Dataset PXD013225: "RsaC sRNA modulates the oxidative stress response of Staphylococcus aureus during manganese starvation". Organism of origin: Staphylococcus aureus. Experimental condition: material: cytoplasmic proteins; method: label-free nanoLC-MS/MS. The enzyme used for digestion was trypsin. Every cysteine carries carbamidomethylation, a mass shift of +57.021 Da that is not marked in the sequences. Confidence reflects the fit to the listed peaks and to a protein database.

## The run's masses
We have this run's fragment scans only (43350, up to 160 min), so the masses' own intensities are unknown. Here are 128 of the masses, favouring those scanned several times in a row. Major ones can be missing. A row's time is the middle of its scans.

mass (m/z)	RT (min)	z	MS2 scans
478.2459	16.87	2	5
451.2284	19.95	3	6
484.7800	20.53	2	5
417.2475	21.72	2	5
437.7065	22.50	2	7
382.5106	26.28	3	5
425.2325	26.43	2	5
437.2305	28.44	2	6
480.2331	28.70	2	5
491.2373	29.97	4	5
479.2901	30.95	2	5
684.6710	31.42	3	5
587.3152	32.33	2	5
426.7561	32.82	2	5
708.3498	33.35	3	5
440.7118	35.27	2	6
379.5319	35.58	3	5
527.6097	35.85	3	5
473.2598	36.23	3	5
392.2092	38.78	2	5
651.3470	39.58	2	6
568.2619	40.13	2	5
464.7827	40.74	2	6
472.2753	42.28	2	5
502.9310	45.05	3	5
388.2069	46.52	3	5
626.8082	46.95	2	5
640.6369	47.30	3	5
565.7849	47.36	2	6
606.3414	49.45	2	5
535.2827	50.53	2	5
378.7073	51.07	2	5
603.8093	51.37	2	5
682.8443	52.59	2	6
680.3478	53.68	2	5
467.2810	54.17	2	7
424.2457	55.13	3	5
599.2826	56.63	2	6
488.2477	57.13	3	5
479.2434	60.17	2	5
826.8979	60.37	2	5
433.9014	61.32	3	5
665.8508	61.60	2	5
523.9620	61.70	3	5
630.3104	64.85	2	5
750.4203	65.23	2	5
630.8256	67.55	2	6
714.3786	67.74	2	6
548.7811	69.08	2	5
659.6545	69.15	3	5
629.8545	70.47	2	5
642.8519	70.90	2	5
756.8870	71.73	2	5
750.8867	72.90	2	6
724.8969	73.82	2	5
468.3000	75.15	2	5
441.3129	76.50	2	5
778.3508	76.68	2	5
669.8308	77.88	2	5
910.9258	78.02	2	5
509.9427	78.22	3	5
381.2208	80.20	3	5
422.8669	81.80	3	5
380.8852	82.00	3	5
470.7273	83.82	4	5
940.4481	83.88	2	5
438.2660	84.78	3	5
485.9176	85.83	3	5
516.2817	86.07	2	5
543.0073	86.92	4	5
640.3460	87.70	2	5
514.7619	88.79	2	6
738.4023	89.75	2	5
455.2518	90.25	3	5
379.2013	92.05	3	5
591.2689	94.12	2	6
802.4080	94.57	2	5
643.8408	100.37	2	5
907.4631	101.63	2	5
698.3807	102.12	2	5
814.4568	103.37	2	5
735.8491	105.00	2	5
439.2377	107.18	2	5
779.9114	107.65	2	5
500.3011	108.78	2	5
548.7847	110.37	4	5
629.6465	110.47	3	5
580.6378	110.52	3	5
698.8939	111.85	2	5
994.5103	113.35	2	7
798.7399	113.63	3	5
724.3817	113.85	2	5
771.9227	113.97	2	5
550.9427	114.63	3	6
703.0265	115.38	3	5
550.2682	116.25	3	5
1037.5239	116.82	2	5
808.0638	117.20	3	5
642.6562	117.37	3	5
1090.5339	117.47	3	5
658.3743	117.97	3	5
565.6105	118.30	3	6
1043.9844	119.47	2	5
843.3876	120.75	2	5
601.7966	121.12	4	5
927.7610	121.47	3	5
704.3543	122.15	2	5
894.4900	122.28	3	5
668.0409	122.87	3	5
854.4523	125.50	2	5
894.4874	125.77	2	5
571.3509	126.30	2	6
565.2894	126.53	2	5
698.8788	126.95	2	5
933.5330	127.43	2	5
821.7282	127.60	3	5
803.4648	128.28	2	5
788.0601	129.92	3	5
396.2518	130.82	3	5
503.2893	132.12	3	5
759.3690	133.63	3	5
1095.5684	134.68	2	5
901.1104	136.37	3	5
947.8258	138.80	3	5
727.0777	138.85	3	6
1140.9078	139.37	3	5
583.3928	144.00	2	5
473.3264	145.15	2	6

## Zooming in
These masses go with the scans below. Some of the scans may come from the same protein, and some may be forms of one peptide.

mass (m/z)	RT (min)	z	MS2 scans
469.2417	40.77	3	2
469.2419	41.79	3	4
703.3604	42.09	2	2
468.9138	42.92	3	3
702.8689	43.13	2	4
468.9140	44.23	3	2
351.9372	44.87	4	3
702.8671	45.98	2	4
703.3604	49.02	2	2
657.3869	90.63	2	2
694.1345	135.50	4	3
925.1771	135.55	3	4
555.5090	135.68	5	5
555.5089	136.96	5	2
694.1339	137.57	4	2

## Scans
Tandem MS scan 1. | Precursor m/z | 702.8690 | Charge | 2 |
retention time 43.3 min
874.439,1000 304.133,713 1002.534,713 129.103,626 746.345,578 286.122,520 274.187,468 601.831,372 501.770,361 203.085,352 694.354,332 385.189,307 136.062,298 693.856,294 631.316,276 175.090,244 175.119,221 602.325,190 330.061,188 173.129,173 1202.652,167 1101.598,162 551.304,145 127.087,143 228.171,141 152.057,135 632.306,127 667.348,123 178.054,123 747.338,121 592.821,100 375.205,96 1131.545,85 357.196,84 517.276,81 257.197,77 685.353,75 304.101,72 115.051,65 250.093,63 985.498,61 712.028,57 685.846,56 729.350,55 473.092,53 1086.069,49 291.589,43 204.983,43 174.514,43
First choice: AMTVKKDNNEVR (confidence 0.99)
Protein: UPF0457 protein SAV2173 (SAV2173, Q931G8)
Peaks accounted for:
- 175.090: a2
- 175.119: y1
- 203.085: b2
- 228.171: int. VK
- 257.197: int. KK
- 274.187: y2
- 286.122: b3-H2O
- 304.133: b3
- 385.189: b4-H2O
- 501.770: y8^2
- 517.276: y4
- 551.304: y9^2
- 592.821: y10-H2O^2
- 601.831: y10^2
- 631.316: y5
- 667.348: y11^2
- 693.856: precursor-H2O^2
- 694.354: precursor-NH3^2
- 746.345: y6
- 874.439: y7
- 985.498: y8-NH3
- 1002.534: y8
- 1101.598: y9
- 1131.545: b10
- 1202.652: y10

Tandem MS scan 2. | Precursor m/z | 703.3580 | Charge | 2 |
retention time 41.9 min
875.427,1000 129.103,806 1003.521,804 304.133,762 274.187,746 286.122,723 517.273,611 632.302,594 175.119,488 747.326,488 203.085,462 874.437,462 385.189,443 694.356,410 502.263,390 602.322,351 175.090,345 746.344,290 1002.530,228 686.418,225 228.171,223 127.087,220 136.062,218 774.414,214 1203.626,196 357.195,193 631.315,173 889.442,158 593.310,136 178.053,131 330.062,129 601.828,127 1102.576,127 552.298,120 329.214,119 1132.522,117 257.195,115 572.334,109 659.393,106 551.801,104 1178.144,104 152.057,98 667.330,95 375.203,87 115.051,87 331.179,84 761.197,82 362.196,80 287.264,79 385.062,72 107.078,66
Relative to scan 1, the neutral mass is about 0.98 Da heavier. Recurring here: that scan's b2, b3, y1, y2 and y4. Moved by the same mass: that scan's b10 to 1132.522, y5 to 632.302, y6 to 747.326, y7 to 875.427, y8 to 1003.521.
First choice: AMTVKKDN(+0.98)NEVR (confidence 0.99)
Protein: UPF0457 protein SAV2173 (SAV2173, Q931G8)
Peaks accounted for:
- 175.090: a2
- 175.119: y1
- 203.085: b2
- 228.171: int. VK
- 257.195: int. KK
- 274.187: y2
- 286.122: b3-H2O
- 304.133: b3
- 385.189: b4-H2O
- 502.263: y8^2
- 517.273: y4
- 551.801: y9^2
- 552.298: y9^2 iso1
- 593.310: y10-H2O^2
- 602.322: y10^2
- 632.302: y5
- 659.393: b6
- 694.356: precursor-H2O^2
- 747.326: y6
- 774.414: b7
- 875.427: y7
- 889.442: b8
- 1003.521: y8
- 1102.576: y9
- 1132.522: b10
- 1203.626: y10

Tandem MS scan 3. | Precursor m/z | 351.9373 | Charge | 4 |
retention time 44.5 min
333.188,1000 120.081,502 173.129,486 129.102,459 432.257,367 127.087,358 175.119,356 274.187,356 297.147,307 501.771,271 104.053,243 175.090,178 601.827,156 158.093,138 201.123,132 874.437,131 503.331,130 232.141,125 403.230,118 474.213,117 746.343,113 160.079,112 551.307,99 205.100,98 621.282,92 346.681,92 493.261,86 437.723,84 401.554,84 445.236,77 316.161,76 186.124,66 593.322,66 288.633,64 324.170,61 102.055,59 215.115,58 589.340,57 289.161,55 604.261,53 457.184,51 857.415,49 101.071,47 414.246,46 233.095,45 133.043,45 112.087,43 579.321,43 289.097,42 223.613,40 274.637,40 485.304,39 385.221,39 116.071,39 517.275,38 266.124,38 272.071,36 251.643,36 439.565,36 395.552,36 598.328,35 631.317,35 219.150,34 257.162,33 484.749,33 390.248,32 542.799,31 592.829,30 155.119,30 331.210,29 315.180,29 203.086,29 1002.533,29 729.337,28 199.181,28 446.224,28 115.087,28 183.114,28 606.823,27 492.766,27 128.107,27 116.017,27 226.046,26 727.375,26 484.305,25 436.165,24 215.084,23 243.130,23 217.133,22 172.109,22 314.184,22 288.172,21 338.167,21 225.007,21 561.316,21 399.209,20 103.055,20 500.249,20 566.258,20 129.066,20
The same neutral mass as scan 1, in a different charge state. Recurring here: scan 1's y4, y5, y6, y7, y8, y8^2, y9^2 and y10^2.
First choice: AMTVKKDNNEVR (confidence 0.99)
Protein: UPF0457 protein SAV2173 (SAV2173, Q931G8)
Peaks accounted for:
- 102.055: immonium E
- 104.053: immonium M
- 112.087: immonium R-NH3
- 158.093: y1-NH3
- 175.090: a2
- 175.119: y1
- 203.086: b2
- 257.162: y2-NH3
- 274.187: y2
- 316.161: y5^2
- 385.221: y3-H2O
- 401.554: y10^3
- 403.230: y3
- 437.723: y7^2
- 445.236: y11^3
- 492.766: y8-H2O^2
- 493.261: y8-NH3^2
- 500.249: y4-NH3
- 501.771: y8^2
- 517.275: y4
- 551.307: y9^2
- 601.827: y10^2
- 631.317: y5
- 746.343: y6
- 857.415: y7-NH3
- 874.437: y7
- 1002.533: y8
Probably mixed in: GKQCFVTGR [z=3] - b2 186.124, y2 232.141, b3 314.184, y3 333.188, y4 432.257, b4 474.213, y5 579.321, b5 621.282

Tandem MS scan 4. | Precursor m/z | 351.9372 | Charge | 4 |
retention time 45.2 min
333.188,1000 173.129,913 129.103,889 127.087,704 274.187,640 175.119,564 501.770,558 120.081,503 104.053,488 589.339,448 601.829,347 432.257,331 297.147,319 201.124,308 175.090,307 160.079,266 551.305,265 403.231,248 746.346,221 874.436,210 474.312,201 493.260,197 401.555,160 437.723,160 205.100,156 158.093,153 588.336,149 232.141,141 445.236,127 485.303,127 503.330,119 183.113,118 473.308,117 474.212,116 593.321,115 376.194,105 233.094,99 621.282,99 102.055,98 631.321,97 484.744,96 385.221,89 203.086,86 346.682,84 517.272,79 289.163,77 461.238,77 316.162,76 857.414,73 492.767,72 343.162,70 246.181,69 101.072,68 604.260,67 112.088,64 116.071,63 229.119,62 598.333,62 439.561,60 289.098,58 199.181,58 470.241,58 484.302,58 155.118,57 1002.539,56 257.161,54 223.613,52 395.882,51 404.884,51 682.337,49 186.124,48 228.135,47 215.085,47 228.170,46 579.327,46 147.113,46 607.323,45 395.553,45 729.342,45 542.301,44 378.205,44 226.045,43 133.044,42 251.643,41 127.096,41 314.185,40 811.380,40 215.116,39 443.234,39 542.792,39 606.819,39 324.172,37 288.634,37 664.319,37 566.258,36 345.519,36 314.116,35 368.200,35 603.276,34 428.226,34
Same precursor as scan 3. Shared peaks include that scan's y7, y7^2, y8, y8^2, y9^2, y10^2, y10^3 and y11^3.
First choice: AMTVKKDNNEVR (confidence 0.99)
Protein: UPF0457 protein SAV2173 (SAV2173, Q931G8)
Peaks accounted for:
- 102.055: immonium E
- 104.053: immonium M
- 112.088: immonium R-NH3
- 158.093: y1-NH3
- 175.090: a2
- 175.119: y1
- 203.086: b2
- 257.161: y2-NH3
- 274.187: y2
- 316.162: y5^2
- 343.162: int. NEV
- 385.221: y3-H2O
- 401.555: y10^3
- 403.231: y3
- 437.723: y7^2
- 445.236: y11^3
- 492.767: y8-H2O^2
- 493.260: y8-NH3^2
- 501.770: y8^2
- 517.272: y4
- 542.301: y9-H2O^2
- 542.792: y9-NH3^2
- 551.305: y9^2
- 593.321: y10-NH3^2
- 601.829: y10^2
- 631.321: y5
- 746.346: y6
- 857.414: y7-NH3
- 874.436: y7
- 1002.539: y8

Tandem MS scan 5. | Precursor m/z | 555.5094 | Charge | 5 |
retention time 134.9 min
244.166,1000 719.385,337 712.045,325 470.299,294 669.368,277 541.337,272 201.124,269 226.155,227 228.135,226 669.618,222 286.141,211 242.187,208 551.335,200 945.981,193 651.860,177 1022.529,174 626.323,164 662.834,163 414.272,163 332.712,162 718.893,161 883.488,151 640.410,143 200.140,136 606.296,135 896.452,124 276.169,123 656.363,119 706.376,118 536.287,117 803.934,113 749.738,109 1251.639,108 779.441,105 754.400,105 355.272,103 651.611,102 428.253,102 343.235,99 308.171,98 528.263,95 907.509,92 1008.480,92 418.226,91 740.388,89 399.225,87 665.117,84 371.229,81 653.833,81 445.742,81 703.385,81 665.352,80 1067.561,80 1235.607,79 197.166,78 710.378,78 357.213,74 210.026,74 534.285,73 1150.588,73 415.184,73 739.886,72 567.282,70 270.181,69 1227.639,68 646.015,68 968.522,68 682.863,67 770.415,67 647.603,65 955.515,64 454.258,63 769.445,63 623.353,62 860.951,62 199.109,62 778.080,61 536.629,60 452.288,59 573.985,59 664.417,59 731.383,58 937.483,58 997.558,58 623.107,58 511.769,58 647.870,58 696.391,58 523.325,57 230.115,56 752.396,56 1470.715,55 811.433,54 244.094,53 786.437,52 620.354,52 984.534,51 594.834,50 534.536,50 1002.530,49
First choice: VADIKIPTSEIKNITQDQDIHAVPK (confidence 0.99)
Protein: UPF0457 protein SAV2173 (SAV2173, Q931G8)
Peaks accounted for:
- 226.155: y2-H2O
- 244.166: y2
- 276.169: y5^2
- 286.141: b3
- 308.171: int. HAV
- 332.712: y6^2
- 343.235: y3
- 355.272: int. IKI
- 357.213: int. DIK
- 371.229: a4
- 399.225: b4
- 414.272: y4
- 415.184: int. PTSE
- 428.253: int. ADIK
- 445.742: y8-NH3^2
- 454.258: y8^2
- 470.299: int. DIKI
- 511.769: y9^2
- 536.287: y14^3
- 551.335: y5
- 567.282: y10-NH3^2
- 573.985: y15^3
- 626.323: y11^2
- 640.410: b6
- 646.015: y17^3
- 656.363: int. PTSEIK
- 664.417: y6
- 682.863: y12^2
- 712.045: y19^3
- 739.886: y13^2
- 740.388: y13^2 iso1
- 749.738: y20^3
- 779.441: y7
- 803.934: y14^2
- 907.509: y8
- 968.522: y17^2
- 1022.529: y9
- 1067.561: y19^2
- 1150.588: y10
- 1251.639: y11

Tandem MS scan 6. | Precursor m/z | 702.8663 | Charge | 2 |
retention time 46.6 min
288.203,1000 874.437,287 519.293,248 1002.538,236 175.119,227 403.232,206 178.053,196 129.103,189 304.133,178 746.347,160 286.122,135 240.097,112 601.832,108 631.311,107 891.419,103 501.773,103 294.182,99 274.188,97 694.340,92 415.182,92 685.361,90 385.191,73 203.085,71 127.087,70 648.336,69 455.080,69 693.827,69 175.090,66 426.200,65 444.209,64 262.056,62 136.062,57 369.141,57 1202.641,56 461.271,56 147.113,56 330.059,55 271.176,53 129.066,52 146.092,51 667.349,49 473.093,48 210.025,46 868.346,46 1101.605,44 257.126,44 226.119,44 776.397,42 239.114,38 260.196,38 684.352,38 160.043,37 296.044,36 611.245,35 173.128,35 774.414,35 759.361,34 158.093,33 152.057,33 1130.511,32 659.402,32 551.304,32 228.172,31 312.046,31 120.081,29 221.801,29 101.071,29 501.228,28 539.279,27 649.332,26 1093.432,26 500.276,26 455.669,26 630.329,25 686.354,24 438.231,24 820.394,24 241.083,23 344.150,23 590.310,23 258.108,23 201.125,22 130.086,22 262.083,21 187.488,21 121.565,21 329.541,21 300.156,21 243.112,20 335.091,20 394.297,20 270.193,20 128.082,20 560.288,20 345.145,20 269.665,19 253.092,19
Same neutral mass as scan 4, in a different charge state. The peaks in common include that scan's y3, y5, y6, y7, y8, y8^2, y9^2 and y10^2.
First choice: AMTVKKDNNEVR (confidence 0.99)
Protein: UPF0457 protein SAV2173 (SAV2173, Q931G8)
Peaks accounted for:
- 158.093: y1-NH3
- 175.090: a2
- 175.119: y1
- 203.085: b2
- 274.188: y2
- 286.122: b3-H2O
- 304.133: b3
- 385.191: b4-H2O
- 403.232: y3
- 501.773: y8^2
- 551.304: y9^2
- 601.832: y10^2
- 631.311: y5
- 659.402: b6
- 667.349: y11^2
- 746.347: y6
- 774.414: b7
- 874.437: y7
- 1002.538: y8
- 1101.605: y9
- 1202.641: y10

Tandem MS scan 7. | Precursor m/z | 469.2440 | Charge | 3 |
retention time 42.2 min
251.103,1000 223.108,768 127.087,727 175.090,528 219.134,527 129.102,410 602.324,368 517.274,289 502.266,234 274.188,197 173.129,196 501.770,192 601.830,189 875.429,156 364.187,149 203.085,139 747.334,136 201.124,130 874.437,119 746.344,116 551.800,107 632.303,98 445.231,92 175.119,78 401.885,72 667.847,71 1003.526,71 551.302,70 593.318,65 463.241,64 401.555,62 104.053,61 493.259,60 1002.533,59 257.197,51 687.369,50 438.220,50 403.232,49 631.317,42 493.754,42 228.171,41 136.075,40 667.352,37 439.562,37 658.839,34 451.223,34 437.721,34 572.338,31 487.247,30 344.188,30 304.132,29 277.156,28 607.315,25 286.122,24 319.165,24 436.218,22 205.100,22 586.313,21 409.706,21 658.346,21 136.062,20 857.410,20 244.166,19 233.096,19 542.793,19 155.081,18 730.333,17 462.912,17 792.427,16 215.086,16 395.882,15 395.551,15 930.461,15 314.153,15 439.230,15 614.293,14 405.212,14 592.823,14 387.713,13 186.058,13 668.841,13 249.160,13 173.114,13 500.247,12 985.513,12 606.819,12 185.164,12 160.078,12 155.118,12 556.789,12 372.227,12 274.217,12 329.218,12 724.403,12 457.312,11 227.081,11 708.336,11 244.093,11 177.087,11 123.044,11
The same neutral mass as scan 2, in a different charge state and at about the same time. Recurring here: scan 2's y4, y5, y6, y7, y8, y8^2, y9^2 and y10^2.
First choice: AMTVKKDN(+0.98)NEVR (confidence 0.98)
Protein: UPF0457 protein SAV2173 (SAV2173, Q931G8)
Peaks accounted for:
- 104.053: immonium M
- 175.090: a2
- 175.119: y1
- 203.085: b2
- 274.188: y2
- 286.122: b3-H2O
- 304.132: b3
- 329.218: int. TVK
- 372.227: int. KKD
- 387.713: b7^2
- 401.885: y10^3
- 403.232: y3
- 436.218: b8-H2O^2
- 438.220: y7^2
- 445.231: b8^2
- 463.241: precursor-H2O^3
- 493.259: y8-H2O^2
- 493.754: y8-NH3^2
- 500.247: y4-NH3
- 502.266: y8^2
- 517.274: y4
- 542.793: y9-H2O^2
- 551.800: y9^2
- 593.318: y10-H2O^2
- 602.324: y10^2
- 614.293: y5-H2O
- 632.303: y5
- 658.839: y11-H2O^2
- 667.847: y11^2
- 747.334: y6
- 857.410: y7-H2O
- 875.429: y7
- 985.513: y8-H2O
- 1003.526: y8

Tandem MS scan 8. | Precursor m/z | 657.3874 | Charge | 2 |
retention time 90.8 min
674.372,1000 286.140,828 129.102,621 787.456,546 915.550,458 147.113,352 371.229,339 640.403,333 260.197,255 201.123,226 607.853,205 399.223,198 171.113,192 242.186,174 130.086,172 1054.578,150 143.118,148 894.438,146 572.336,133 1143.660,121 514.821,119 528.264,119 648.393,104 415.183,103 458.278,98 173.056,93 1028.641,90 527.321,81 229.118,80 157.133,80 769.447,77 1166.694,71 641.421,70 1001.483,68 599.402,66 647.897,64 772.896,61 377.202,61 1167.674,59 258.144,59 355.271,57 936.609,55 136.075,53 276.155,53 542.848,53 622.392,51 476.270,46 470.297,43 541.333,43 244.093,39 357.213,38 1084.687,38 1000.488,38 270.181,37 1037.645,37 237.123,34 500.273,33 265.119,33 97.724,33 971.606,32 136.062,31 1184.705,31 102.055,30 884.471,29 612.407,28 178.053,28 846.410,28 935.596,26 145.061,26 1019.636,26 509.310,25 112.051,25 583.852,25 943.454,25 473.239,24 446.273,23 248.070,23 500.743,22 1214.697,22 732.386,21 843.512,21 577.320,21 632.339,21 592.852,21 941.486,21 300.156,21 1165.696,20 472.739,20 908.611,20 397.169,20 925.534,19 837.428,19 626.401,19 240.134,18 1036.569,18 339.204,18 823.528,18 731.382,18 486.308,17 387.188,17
Compared with scan 5, the neutral mass is about 1459.75 Da lighter. Recurring here: scan 5's b3, b4 and b6.
First choice: VADIKIPTSEIK (confidence 0.99)
Protein: UPF0457 protein SAV2173 (SAV2173, Q931G8)
Peaks accounted for:
- 102.055: immonium E
- 129.102: y1-H2O
- 130.086: y1-NH3
- 143.118: a2
- 147.113: y1
- 171.113: b2
- 201.123: int. DI-CO
- 229.118: int. DI
- 242.186: y2-H2O
- 258.144: a3
- 260.197: y2
- 286.140: b3
- 300.156: int. ADI
- 355.271: int. IKI
- 357.213: int. DIK
- 371.229: y3-H2O
- 399.223: b4
- 415.183: int. PTSE
- 458.278: y8^2
- 470.297: int. DIKI
- 476.270: y4
- 509.310: b5-H2O
- 514.821: y9^2
- 527.321: b5
- 528.264: int. PTSEI
- 572.336: y10^2
- 577.320: y5
- 607.853: y11^2
- 612.407: a6
- 622.392: b6-H2O
- 640.403: b6
- 674.372: y6
- 769.447: y7-H2O
- 787.456: y7
- 915.550: y8
- 925.534: b9
- 1028.641: y9
- 1036.569: b10-H2O
- 1054.578: b10
- 1143.660: y10
- 1214.697: y11

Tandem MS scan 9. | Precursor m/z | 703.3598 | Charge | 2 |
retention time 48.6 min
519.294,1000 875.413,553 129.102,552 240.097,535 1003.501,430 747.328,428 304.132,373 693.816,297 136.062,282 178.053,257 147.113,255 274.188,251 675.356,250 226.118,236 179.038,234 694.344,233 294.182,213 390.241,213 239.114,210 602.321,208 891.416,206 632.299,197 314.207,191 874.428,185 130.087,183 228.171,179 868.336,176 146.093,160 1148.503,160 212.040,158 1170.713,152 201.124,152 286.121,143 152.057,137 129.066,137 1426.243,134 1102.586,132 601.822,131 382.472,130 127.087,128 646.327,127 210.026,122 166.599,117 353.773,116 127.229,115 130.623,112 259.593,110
Same precursor as scan 2, but 7 min later. A modification may sit on another residue here, which would move the fragments between the two sites. The peaks in common include that scan's b3, y2, y5, y6, y9 and y10^2.
First choice: AMTVKKDNN(+0.98)EVR (confidence 0.50); or AMTVKKDN(+0.98)NEVR (confidence 0.45)
These differ only in where the modification sits.
Protein: UPF0457 protein SAV2173 (SAV2173, Q931G8)
Peaks accounted for (best match):
- 274.188: y2
- 286.121: b3-H2O
- 304.132: b3
- 602.321: y10^2
- 632.299: y5
- 747.328: y6
- 1102.586: y9

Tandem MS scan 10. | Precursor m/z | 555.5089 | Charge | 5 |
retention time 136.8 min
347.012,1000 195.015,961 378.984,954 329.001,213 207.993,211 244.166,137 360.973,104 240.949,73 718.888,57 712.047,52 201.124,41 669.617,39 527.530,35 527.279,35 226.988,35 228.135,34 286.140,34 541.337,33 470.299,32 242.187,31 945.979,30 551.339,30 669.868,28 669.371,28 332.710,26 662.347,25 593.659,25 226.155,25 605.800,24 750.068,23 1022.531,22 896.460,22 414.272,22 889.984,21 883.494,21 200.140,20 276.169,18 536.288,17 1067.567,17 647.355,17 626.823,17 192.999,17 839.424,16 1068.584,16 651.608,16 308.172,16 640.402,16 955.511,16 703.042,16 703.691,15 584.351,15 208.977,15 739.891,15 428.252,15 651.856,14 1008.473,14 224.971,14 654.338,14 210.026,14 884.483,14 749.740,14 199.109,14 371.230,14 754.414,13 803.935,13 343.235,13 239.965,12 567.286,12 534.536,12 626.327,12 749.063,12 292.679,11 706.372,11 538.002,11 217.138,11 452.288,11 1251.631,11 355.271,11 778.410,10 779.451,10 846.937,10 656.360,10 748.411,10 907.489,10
The same precursor as scan 5, but 2 min later. The peaks in common include that scan's y11, y11^2, y13^2, y14^2, y14^3, y19^2, y19^3 and y20^3.
First choice: VADIKIPTSEIKNITQDQDIHAVPK (confidence 0.90)
Protein: UPF0457 protein SAV2173 (SAV2173, Q931G8)
Peaks accounted for:
- 226.155: y2-H2O
- 244.166: y2
- 276.169: y5^2
- 286.140: b3
- 332.710: y6^2
- 343.235: y3
- 414.272: y4
- 536.288: y14^3
- 551.339: y5
- 567.286: y10-NH3^2
- 626.327: y11^2
- 626.823: y11^2 iso1
- 640.402: b6
- 712.047: y19^3
- 739.891: y13^2
- 749.740: y20^3
- 750.068: y20^3 iso1
- 779.451: y7
- 803.935: y14^2
- 907.489: y8
- 1022.531: y9
- 1067.567: y19^2
- 1251.631: y11

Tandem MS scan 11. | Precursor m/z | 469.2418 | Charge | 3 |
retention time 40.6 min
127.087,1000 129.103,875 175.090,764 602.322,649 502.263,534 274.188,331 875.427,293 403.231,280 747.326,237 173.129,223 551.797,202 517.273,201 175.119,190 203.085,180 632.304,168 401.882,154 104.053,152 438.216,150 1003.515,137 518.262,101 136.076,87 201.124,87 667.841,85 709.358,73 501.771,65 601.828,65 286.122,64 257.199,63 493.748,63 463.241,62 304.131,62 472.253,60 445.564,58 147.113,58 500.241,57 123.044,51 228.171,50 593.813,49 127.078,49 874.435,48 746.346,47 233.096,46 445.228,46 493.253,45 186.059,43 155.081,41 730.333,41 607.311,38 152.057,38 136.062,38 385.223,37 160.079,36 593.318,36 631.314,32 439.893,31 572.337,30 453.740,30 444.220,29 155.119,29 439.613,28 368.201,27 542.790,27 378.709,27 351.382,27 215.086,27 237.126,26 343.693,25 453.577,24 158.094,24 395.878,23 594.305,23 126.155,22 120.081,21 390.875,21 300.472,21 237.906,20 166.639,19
Same neutral mass as scan 2, at another charge. Recurring here: that scan's y4, y5, y6, y7, y8, y8^2, y9^2 and y10^2.
First choice: AMTVKKDN(+0.98)NEVR (confidence 0.95)
Protein: UPF0457 protein SAV2173 (SAV2173, Q931G8)
Peaks accounted for:
- 104.053: immonium M
- 158.094: y1-NH3
- 173.129: int. TV-CO
- 175.090: a2
- 175.119: y1
- 201.124: int. TV
- 203.085: b2
- 215.086: int. MT-H2O
- 228.171: int. VK
- 233.096: int. MT
- 257.199: int. KK
- 274.188: y2
- 286.122: b3-H2O
- 304.131: b3
- 368.201: y9^3
- 378.709: b7-H2O^2
- 385.223: y3-H2O
- 401.882: y10^3
- 403.231: y3
- 438.216: y7^2
- 445.228: b8^2
- 445.564: y11^3
- 463.241: precursor-H2O^3
- 493.253: y8-H2O^2
- 493.748: y8-NH3^2
- 500.241: y4-NH3
- 502.263: y8^2
- 517.273: y4
- 542.790: y9-H2O^2
- 551.797: y9^2
- 593.318: y10-H2O^2
- 593.813: y10-NH3^2
- 602.322: y10^2
- 632.304: y5
- 667.841: y11^2
- 747.326: y6
- 875.427: y7
- 1003.515: y8

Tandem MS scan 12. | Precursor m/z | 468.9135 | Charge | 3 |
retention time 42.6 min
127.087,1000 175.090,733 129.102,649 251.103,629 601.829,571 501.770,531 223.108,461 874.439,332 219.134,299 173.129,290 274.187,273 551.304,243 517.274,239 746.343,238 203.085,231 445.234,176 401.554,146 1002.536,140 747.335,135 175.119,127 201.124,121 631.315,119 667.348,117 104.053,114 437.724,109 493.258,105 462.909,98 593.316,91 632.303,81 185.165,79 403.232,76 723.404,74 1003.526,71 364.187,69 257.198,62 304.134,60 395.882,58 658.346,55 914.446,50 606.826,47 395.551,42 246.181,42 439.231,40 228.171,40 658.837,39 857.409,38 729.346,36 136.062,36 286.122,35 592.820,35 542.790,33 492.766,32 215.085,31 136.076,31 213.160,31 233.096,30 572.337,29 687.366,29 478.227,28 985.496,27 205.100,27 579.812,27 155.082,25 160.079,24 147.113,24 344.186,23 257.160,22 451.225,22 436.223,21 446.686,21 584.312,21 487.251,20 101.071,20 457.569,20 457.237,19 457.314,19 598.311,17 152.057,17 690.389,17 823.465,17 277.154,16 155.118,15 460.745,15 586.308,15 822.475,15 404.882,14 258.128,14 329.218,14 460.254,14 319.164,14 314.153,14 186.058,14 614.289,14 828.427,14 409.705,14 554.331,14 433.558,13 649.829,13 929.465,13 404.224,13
Same neutral mass as scan 6, at another charge, but 4 min earlier. Shared peaks include scan 6's y5, y6, y7, y8, y8^2, y9^2, y10^2 and y11^2.
First choice: AMTVKKDNNEVR (confidence 0.99)
Protein: UPF0457 protein SAV2173 (SAV2173, Q931G8)
Peaks accounted for:
- 104.053: immonium M
- 173.129: int. TV-CO
- 175.090: a2
- 175.119: y1
- 201.124: int. TV
- 203.085: b2
- 205.100: int. MT-CO
- 215.085: int. MT-H2O
- 228.171: int. VK
- 233.096: int. MT
- 257.160: y2-NH3
- 257.198: int. KK
- 274.187: y2
- 286.122: b3-H2O
- 304.134: b3
- 329.218: int. TVK
- 401.554: y10^3
- 403.232: y3
- 436.223: b8-NH3^2
- 437.724: y7^2
- 445.234: y11^3
- 457.314: int. TVKK
- 462.909: precursor-H2O^3
- 492.766: y8-H2O^2
- 493.258: y8-NH3^2
- 501.770: y8^2
- 517.274: y4
- 542.790: y9-NH3^2
- 551.304: y9^2
- 592.820: y10-H2O^2
- 593.316: y10-NH3^2
- 601.829: y10^2
- 614.289: y5-NH3
- 631.315: y5
- 658.346: y11-H2O^2
- 658.837: y11-NH3^2
- 667.348: y11^2
- 746.343: y6
- 857.409: y7-NH3
- 874.439: y7
- 1002.536: y8

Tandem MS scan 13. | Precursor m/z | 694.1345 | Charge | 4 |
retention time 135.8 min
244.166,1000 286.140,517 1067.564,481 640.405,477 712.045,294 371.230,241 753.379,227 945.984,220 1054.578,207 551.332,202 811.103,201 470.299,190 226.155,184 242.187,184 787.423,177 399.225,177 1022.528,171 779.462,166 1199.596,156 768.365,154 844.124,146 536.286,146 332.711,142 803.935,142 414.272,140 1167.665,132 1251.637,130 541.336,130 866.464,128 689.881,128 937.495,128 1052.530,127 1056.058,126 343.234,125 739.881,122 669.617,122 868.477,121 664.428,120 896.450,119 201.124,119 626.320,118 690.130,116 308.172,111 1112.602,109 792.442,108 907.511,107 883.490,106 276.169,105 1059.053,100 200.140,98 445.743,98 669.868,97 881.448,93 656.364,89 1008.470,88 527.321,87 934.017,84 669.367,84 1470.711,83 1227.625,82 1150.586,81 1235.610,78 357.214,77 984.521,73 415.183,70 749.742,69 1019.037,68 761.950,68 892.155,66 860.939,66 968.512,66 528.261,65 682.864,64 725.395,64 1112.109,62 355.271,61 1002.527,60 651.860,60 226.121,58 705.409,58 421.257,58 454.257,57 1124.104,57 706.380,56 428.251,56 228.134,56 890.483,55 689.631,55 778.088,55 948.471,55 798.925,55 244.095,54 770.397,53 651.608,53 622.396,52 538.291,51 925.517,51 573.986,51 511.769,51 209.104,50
The same neutral mass as scan 10, at another charge. Recurring here: scan 10's y11, y11^2, y13^2, y14^2, y14^3, y19^2, y19^3 and y20^3.
First choice: VADIKIPTSEIKNITQDQDIHAVPK (confidence 0.99)
Protein: UPF0457 protein SAV2173 (SAV2173, Q931G8)
Peaks accounted for:
- 200.140: int. NI-CO
- 209.104: int. HA
- 226.155: y2-H2O
- 228.134: int. NI
- 242.187: int. IK
- 244.095: int. QD
- 244.166: y2
- 276.169: y5^2
- 286.140: b3
- 308.172: int. HAV
- 332.711: y6^2
- 343.234: y3
- 355.271: int. IKI
- 357.214: int. DIK
- 371.230: a4
- 399.225: b4
- 414.272: y4
- 415.183: int. PTSE
- 421.257: int. IHAV
- 428.251: int. ADIK
- 445.743: y8-NH3^2
- 454.257: y8^2
- 470.299: int. DIKI
- 511.769: y9^2
- 527.321: b5
- 536.286: y14^3
- 551.332: y5
- 573.986: y15^3
- 622.396: b6-H2O
- 626.320: y11^2
- 640.405: b6
- 651.608: y23^4
- 651.860: y23^4 iso1
- 656.364: int. PTSEIK
- 669.367: y24^4
- 669.617: y24^4 iso1
- 669.868: y24^4 iso2
- 682.864: y12^2
- 689.631: precursor-H2O^4
- 689.881: precursor-NH3^4
- 690.130: precursor-NH3^4 iso1
- 705.409: b13^2
- 712.045: y19^3
- 739.881: y13^2
- 749.742: y20^3
- 761.950: b14^2
- 787.423: b21^3
- 792.442: y21^3
- 803.935: y14^2
- 811.103: b22^3
- 844.124: b23^3
- 868.477: y23^3
- 890.483: y8-NH3
- 892.155: y24^3
- 907.511: y8
- 934.017: b17^2
- 968.512: y17^2
- 1019.037: y18^2
- 1022.528: y9
- 1054.578: b10
- 1059.053: y19-NH3^2
- 1067.564: y19^2
- 1112.109: b20^2
- 1112.602: b20^2 iso1
- 1124.104: y20^2
- 1150.586: y10
- 1167.665: b11
- 1251.637: y11

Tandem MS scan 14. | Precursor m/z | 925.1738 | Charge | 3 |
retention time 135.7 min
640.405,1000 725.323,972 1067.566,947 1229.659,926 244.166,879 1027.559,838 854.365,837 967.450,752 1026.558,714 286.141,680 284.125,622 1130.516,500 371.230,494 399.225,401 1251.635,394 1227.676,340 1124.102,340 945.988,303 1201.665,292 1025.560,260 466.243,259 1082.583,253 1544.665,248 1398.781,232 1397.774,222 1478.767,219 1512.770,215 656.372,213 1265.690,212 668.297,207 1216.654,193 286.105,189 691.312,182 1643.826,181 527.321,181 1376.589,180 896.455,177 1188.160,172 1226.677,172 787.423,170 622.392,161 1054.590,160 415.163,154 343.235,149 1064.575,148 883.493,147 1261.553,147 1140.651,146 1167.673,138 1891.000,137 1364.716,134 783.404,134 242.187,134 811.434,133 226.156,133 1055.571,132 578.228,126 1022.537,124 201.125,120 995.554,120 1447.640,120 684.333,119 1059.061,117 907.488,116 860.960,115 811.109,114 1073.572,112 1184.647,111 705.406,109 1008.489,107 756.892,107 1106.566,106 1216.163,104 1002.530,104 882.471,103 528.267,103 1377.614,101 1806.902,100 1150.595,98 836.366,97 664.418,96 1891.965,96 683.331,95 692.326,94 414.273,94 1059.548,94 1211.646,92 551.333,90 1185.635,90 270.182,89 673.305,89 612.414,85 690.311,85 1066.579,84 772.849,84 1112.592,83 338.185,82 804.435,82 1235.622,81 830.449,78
Same neutral mass as scan 10, at another charge. Recurring here: scan 10's b6, y2, y3, y4, y5, y9, y11 and y19^2.
First choice: VADIKIPTSEIKNITQDQDIHAVPK (confidence 0.99)
Protein: UPF0457 protein SAV2173 (SAV2173, Q931G8)
Peaks accounted for:
- 226.156: y2-H2O
- 244.166: y2
- 286.141: b3
- 343.235: y3
- 371.230: a4
- 399.225: b4
- 414.273: y4
- 527.321: b5
- 528.267: int. PTSEI
- 551.333: y5
- 612.414: a6
- 622.392: b6-H2O
- 640.405: b6
- 664.418: y6
- 705.406: b13^2
- 1022.537: y9
- 1054.590: b10
- 1055.571: b19^2
- 1059.061: y19-NH3^2
- 1067.566: y19^2
- 1124.102: y20^2
- 1150.595: y10
- 1167.673: b11
- 1188.160: y21^2
- 1216.163: b22^2
- 1216.654: b22^2 iso1
- 1251.635: y11
- 1265.690: b23^2
- 1364.716: y12
- 1478.767: y13
Probably mixed in: GVLETRPELSFPADMYLEGSDQYR [z=3] - b3 270.182, y2 338.185, y3 466.243, b6 656.372, y6 725.323, y7 854.365, b8 882.471, y8 967.450, b9 995.554, b10 1082.583, y9 1130.516, b11 1229.659, y10 1261.553, y11 1376.589, b14 1512.770, b15 1643.826

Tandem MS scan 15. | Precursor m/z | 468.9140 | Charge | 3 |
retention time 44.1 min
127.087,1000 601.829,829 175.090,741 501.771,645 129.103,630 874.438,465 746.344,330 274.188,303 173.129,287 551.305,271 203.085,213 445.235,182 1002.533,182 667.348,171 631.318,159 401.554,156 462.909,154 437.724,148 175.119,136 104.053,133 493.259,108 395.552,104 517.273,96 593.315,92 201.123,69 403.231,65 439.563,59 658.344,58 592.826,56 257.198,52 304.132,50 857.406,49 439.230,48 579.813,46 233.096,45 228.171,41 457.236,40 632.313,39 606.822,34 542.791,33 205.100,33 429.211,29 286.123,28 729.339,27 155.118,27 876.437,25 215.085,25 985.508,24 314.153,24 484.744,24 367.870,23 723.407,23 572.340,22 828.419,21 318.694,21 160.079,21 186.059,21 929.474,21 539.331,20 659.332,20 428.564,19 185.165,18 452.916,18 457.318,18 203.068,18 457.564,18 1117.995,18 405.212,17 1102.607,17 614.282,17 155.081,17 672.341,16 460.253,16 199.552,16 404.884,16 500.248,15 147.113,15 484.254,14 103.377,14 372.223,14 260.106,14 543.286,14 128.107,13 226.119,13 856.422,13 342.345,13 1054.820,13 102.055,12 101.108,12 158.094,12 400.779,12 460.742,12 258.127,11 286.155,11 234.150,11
Same neutral mass as scan 3, in a different charge state and at about the same time. Shared peaks include that scan's y7, y7^2, y8, y8^2, y9^2, y10^2, y10^3 and y11^3.
First choice: AMTVKKDNNEVR (confidence 0.99)
Protein: UPF0457 protein SAV2173 (SAV2173, Q931G8)
Peaks accounted for:
- 101.108: immonium K
- 102.055: immonium E
- 104.053: immonium M
- 158.094: y1-NH3
- 173.129: int. TV-CO
- 175.090: a2
- 175.119: y1
- 201.123: int. TV
- 203.085: b2
- 205.100: int. MT-CO
- 215.085: int. MT-H2O
- 228.171: int. VK
- 233.096: int. MT
- 257.198: int. KK
- 274.188: y2
- 286.123: b3-H2O
- 304.132: b3
- 367.870: y9^3
- 372.223: int. KKD
- 401.554: y10^3
- 403.231: y3
- 429.211: y7-NH3^2
- 437.724: y7^2
- 445.235: y11^3
- 462.909: precursor-H2O^3
- 493.259: y8-NH3^2
- 500.248: y4-NH3
- 501.771: y8^2
- 517.273: y4
- 542.791: y9-NH3^2
- 551.305: y9^2
- 592.826: y10-H2O^2
- 593.315: y10-NH3^2
- 601.829: y10^2
- 631.318: y5
- 658.344: y11-H2O^2
- 667.348: y11^2
- 746.344: y6
- 856.422: y7-H2O
- 857.406: y7-NH3
- 874.438: y7
- 985.508: y8-NH3
- 1002.533: y8

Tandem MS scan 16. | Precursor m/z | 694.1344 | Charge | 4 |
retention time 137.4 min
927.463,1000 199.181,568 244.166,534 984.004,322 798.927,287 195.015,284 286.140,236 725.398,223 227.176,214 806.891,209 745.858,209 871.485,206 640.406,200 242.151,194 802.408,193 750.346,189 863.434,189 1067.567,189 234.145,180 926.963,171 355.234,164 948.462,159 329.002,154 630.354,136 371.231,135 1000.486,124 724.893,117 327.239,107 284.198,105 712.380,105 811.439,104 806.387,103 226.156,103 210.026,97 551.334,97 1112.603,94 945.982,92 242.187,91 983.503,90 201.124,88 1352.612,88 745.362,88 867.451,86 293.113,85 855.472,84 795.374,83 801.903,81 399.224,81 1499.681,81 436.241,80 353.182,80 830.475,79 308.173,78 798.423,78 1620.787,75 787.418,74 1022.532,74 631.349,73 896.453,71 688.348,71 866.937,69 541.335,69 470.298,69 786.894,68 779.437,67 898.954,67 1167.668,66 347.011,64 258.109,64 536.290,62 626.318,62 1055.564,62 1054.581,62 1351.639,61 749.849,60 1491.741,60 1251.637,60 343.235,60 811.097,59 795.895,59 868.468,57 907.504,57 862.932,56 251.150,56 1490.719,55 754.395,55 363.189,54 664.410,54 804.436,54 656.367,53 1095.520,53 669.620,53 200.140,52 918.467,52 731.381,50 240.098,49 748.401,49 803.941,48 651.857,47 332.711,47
Same neutral mass as scan 10, in a different charge state. Shared peaks include that scan's y7, y8, y9, y11, y11^2, y14^2, y14^3 and y19^2.
First choice: VADIKIPTSEIKNITQDQDIHAVPK (confidence 0.99)
Protein: UPF0457 protein SAV2173 (SAV2173, Q931G8)
Peaks accounted for:
- 226.156: y2-H2O
- 244.166: y2
- 286.140: b3
- 332.711: y6^2
- 343.235: y3
- 371.231: a4
- 399.224: b4
- 536.290: y14^3
- 551.334: y5
- 626.318: y11^2
- 640.406: b6
- 664.410: y6
- 731.381: y13-NH3^2
- 779.437: y7
- 787.418: b21^3
- 803.941: y14^2
- 804.436: y14^2 iso1
- 811.097: b22^3
- 868.468: y23^3
- 907.504: y8
- 1022.532: y9
- 1054.581: b10
- 1055.564: b19^2
- 1067.567: y19^2
- 1167.668: b11
- 1251.637: y11

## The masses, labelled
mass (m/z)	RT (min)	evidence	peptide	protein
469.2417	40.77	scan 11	AMTVKKDN(+0.98)NEVR	SAV2173
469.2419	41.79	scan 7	AMTVKKDN(+0.98)NEVR	SAV2173
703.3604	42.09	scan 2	AMTVKKDN(+0.98)NEVR	SAV2173
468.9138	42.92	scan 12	AMTVKKDNNEVR	SAV2173
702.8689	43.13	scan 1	AMTVKKDNNEVR	SAV2173
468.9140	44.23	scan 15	AMTVKKDNNEVR	SAV2173
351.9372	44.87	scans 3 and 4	AMTVKKDNNEVR	SAV2173
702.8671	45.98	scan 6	AMTVKKDNNEVR	SAV2173
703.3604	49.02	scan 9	AMTVKKDNN(+0.98)EVR (site uncertain)	SAV2173
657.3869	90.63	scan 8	VADIKIPTSEIK	SAV2173
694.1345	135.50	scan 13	VADIKIPTSEIKNITQDQDIHAVPK	SAV2173
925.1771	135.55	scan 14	VADIKIPTSEIKNITQDQDIHAVPK	SAV2173
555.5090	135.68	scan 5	VADIKIPTSEIKNITQDQDIHAVPK	SAV2173
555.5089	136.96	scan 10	VADIKIPTSEIKNITQDQDIHAVPK	SAV2173
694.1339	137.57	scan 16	VADIKIPTSEIKNITQDQDIHAVPK	SAV2173

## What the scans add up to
- Scans 1, 2, 3, 4, 5, 6, 7, 8, 9, 10, 11, 12, 13, 14, 15 and 16: 3 peptides of UPF0457 protein SAV2173 (SAV2173, Q931G8). These scans cover residues 2-13 and 18-42 of its 86 residues.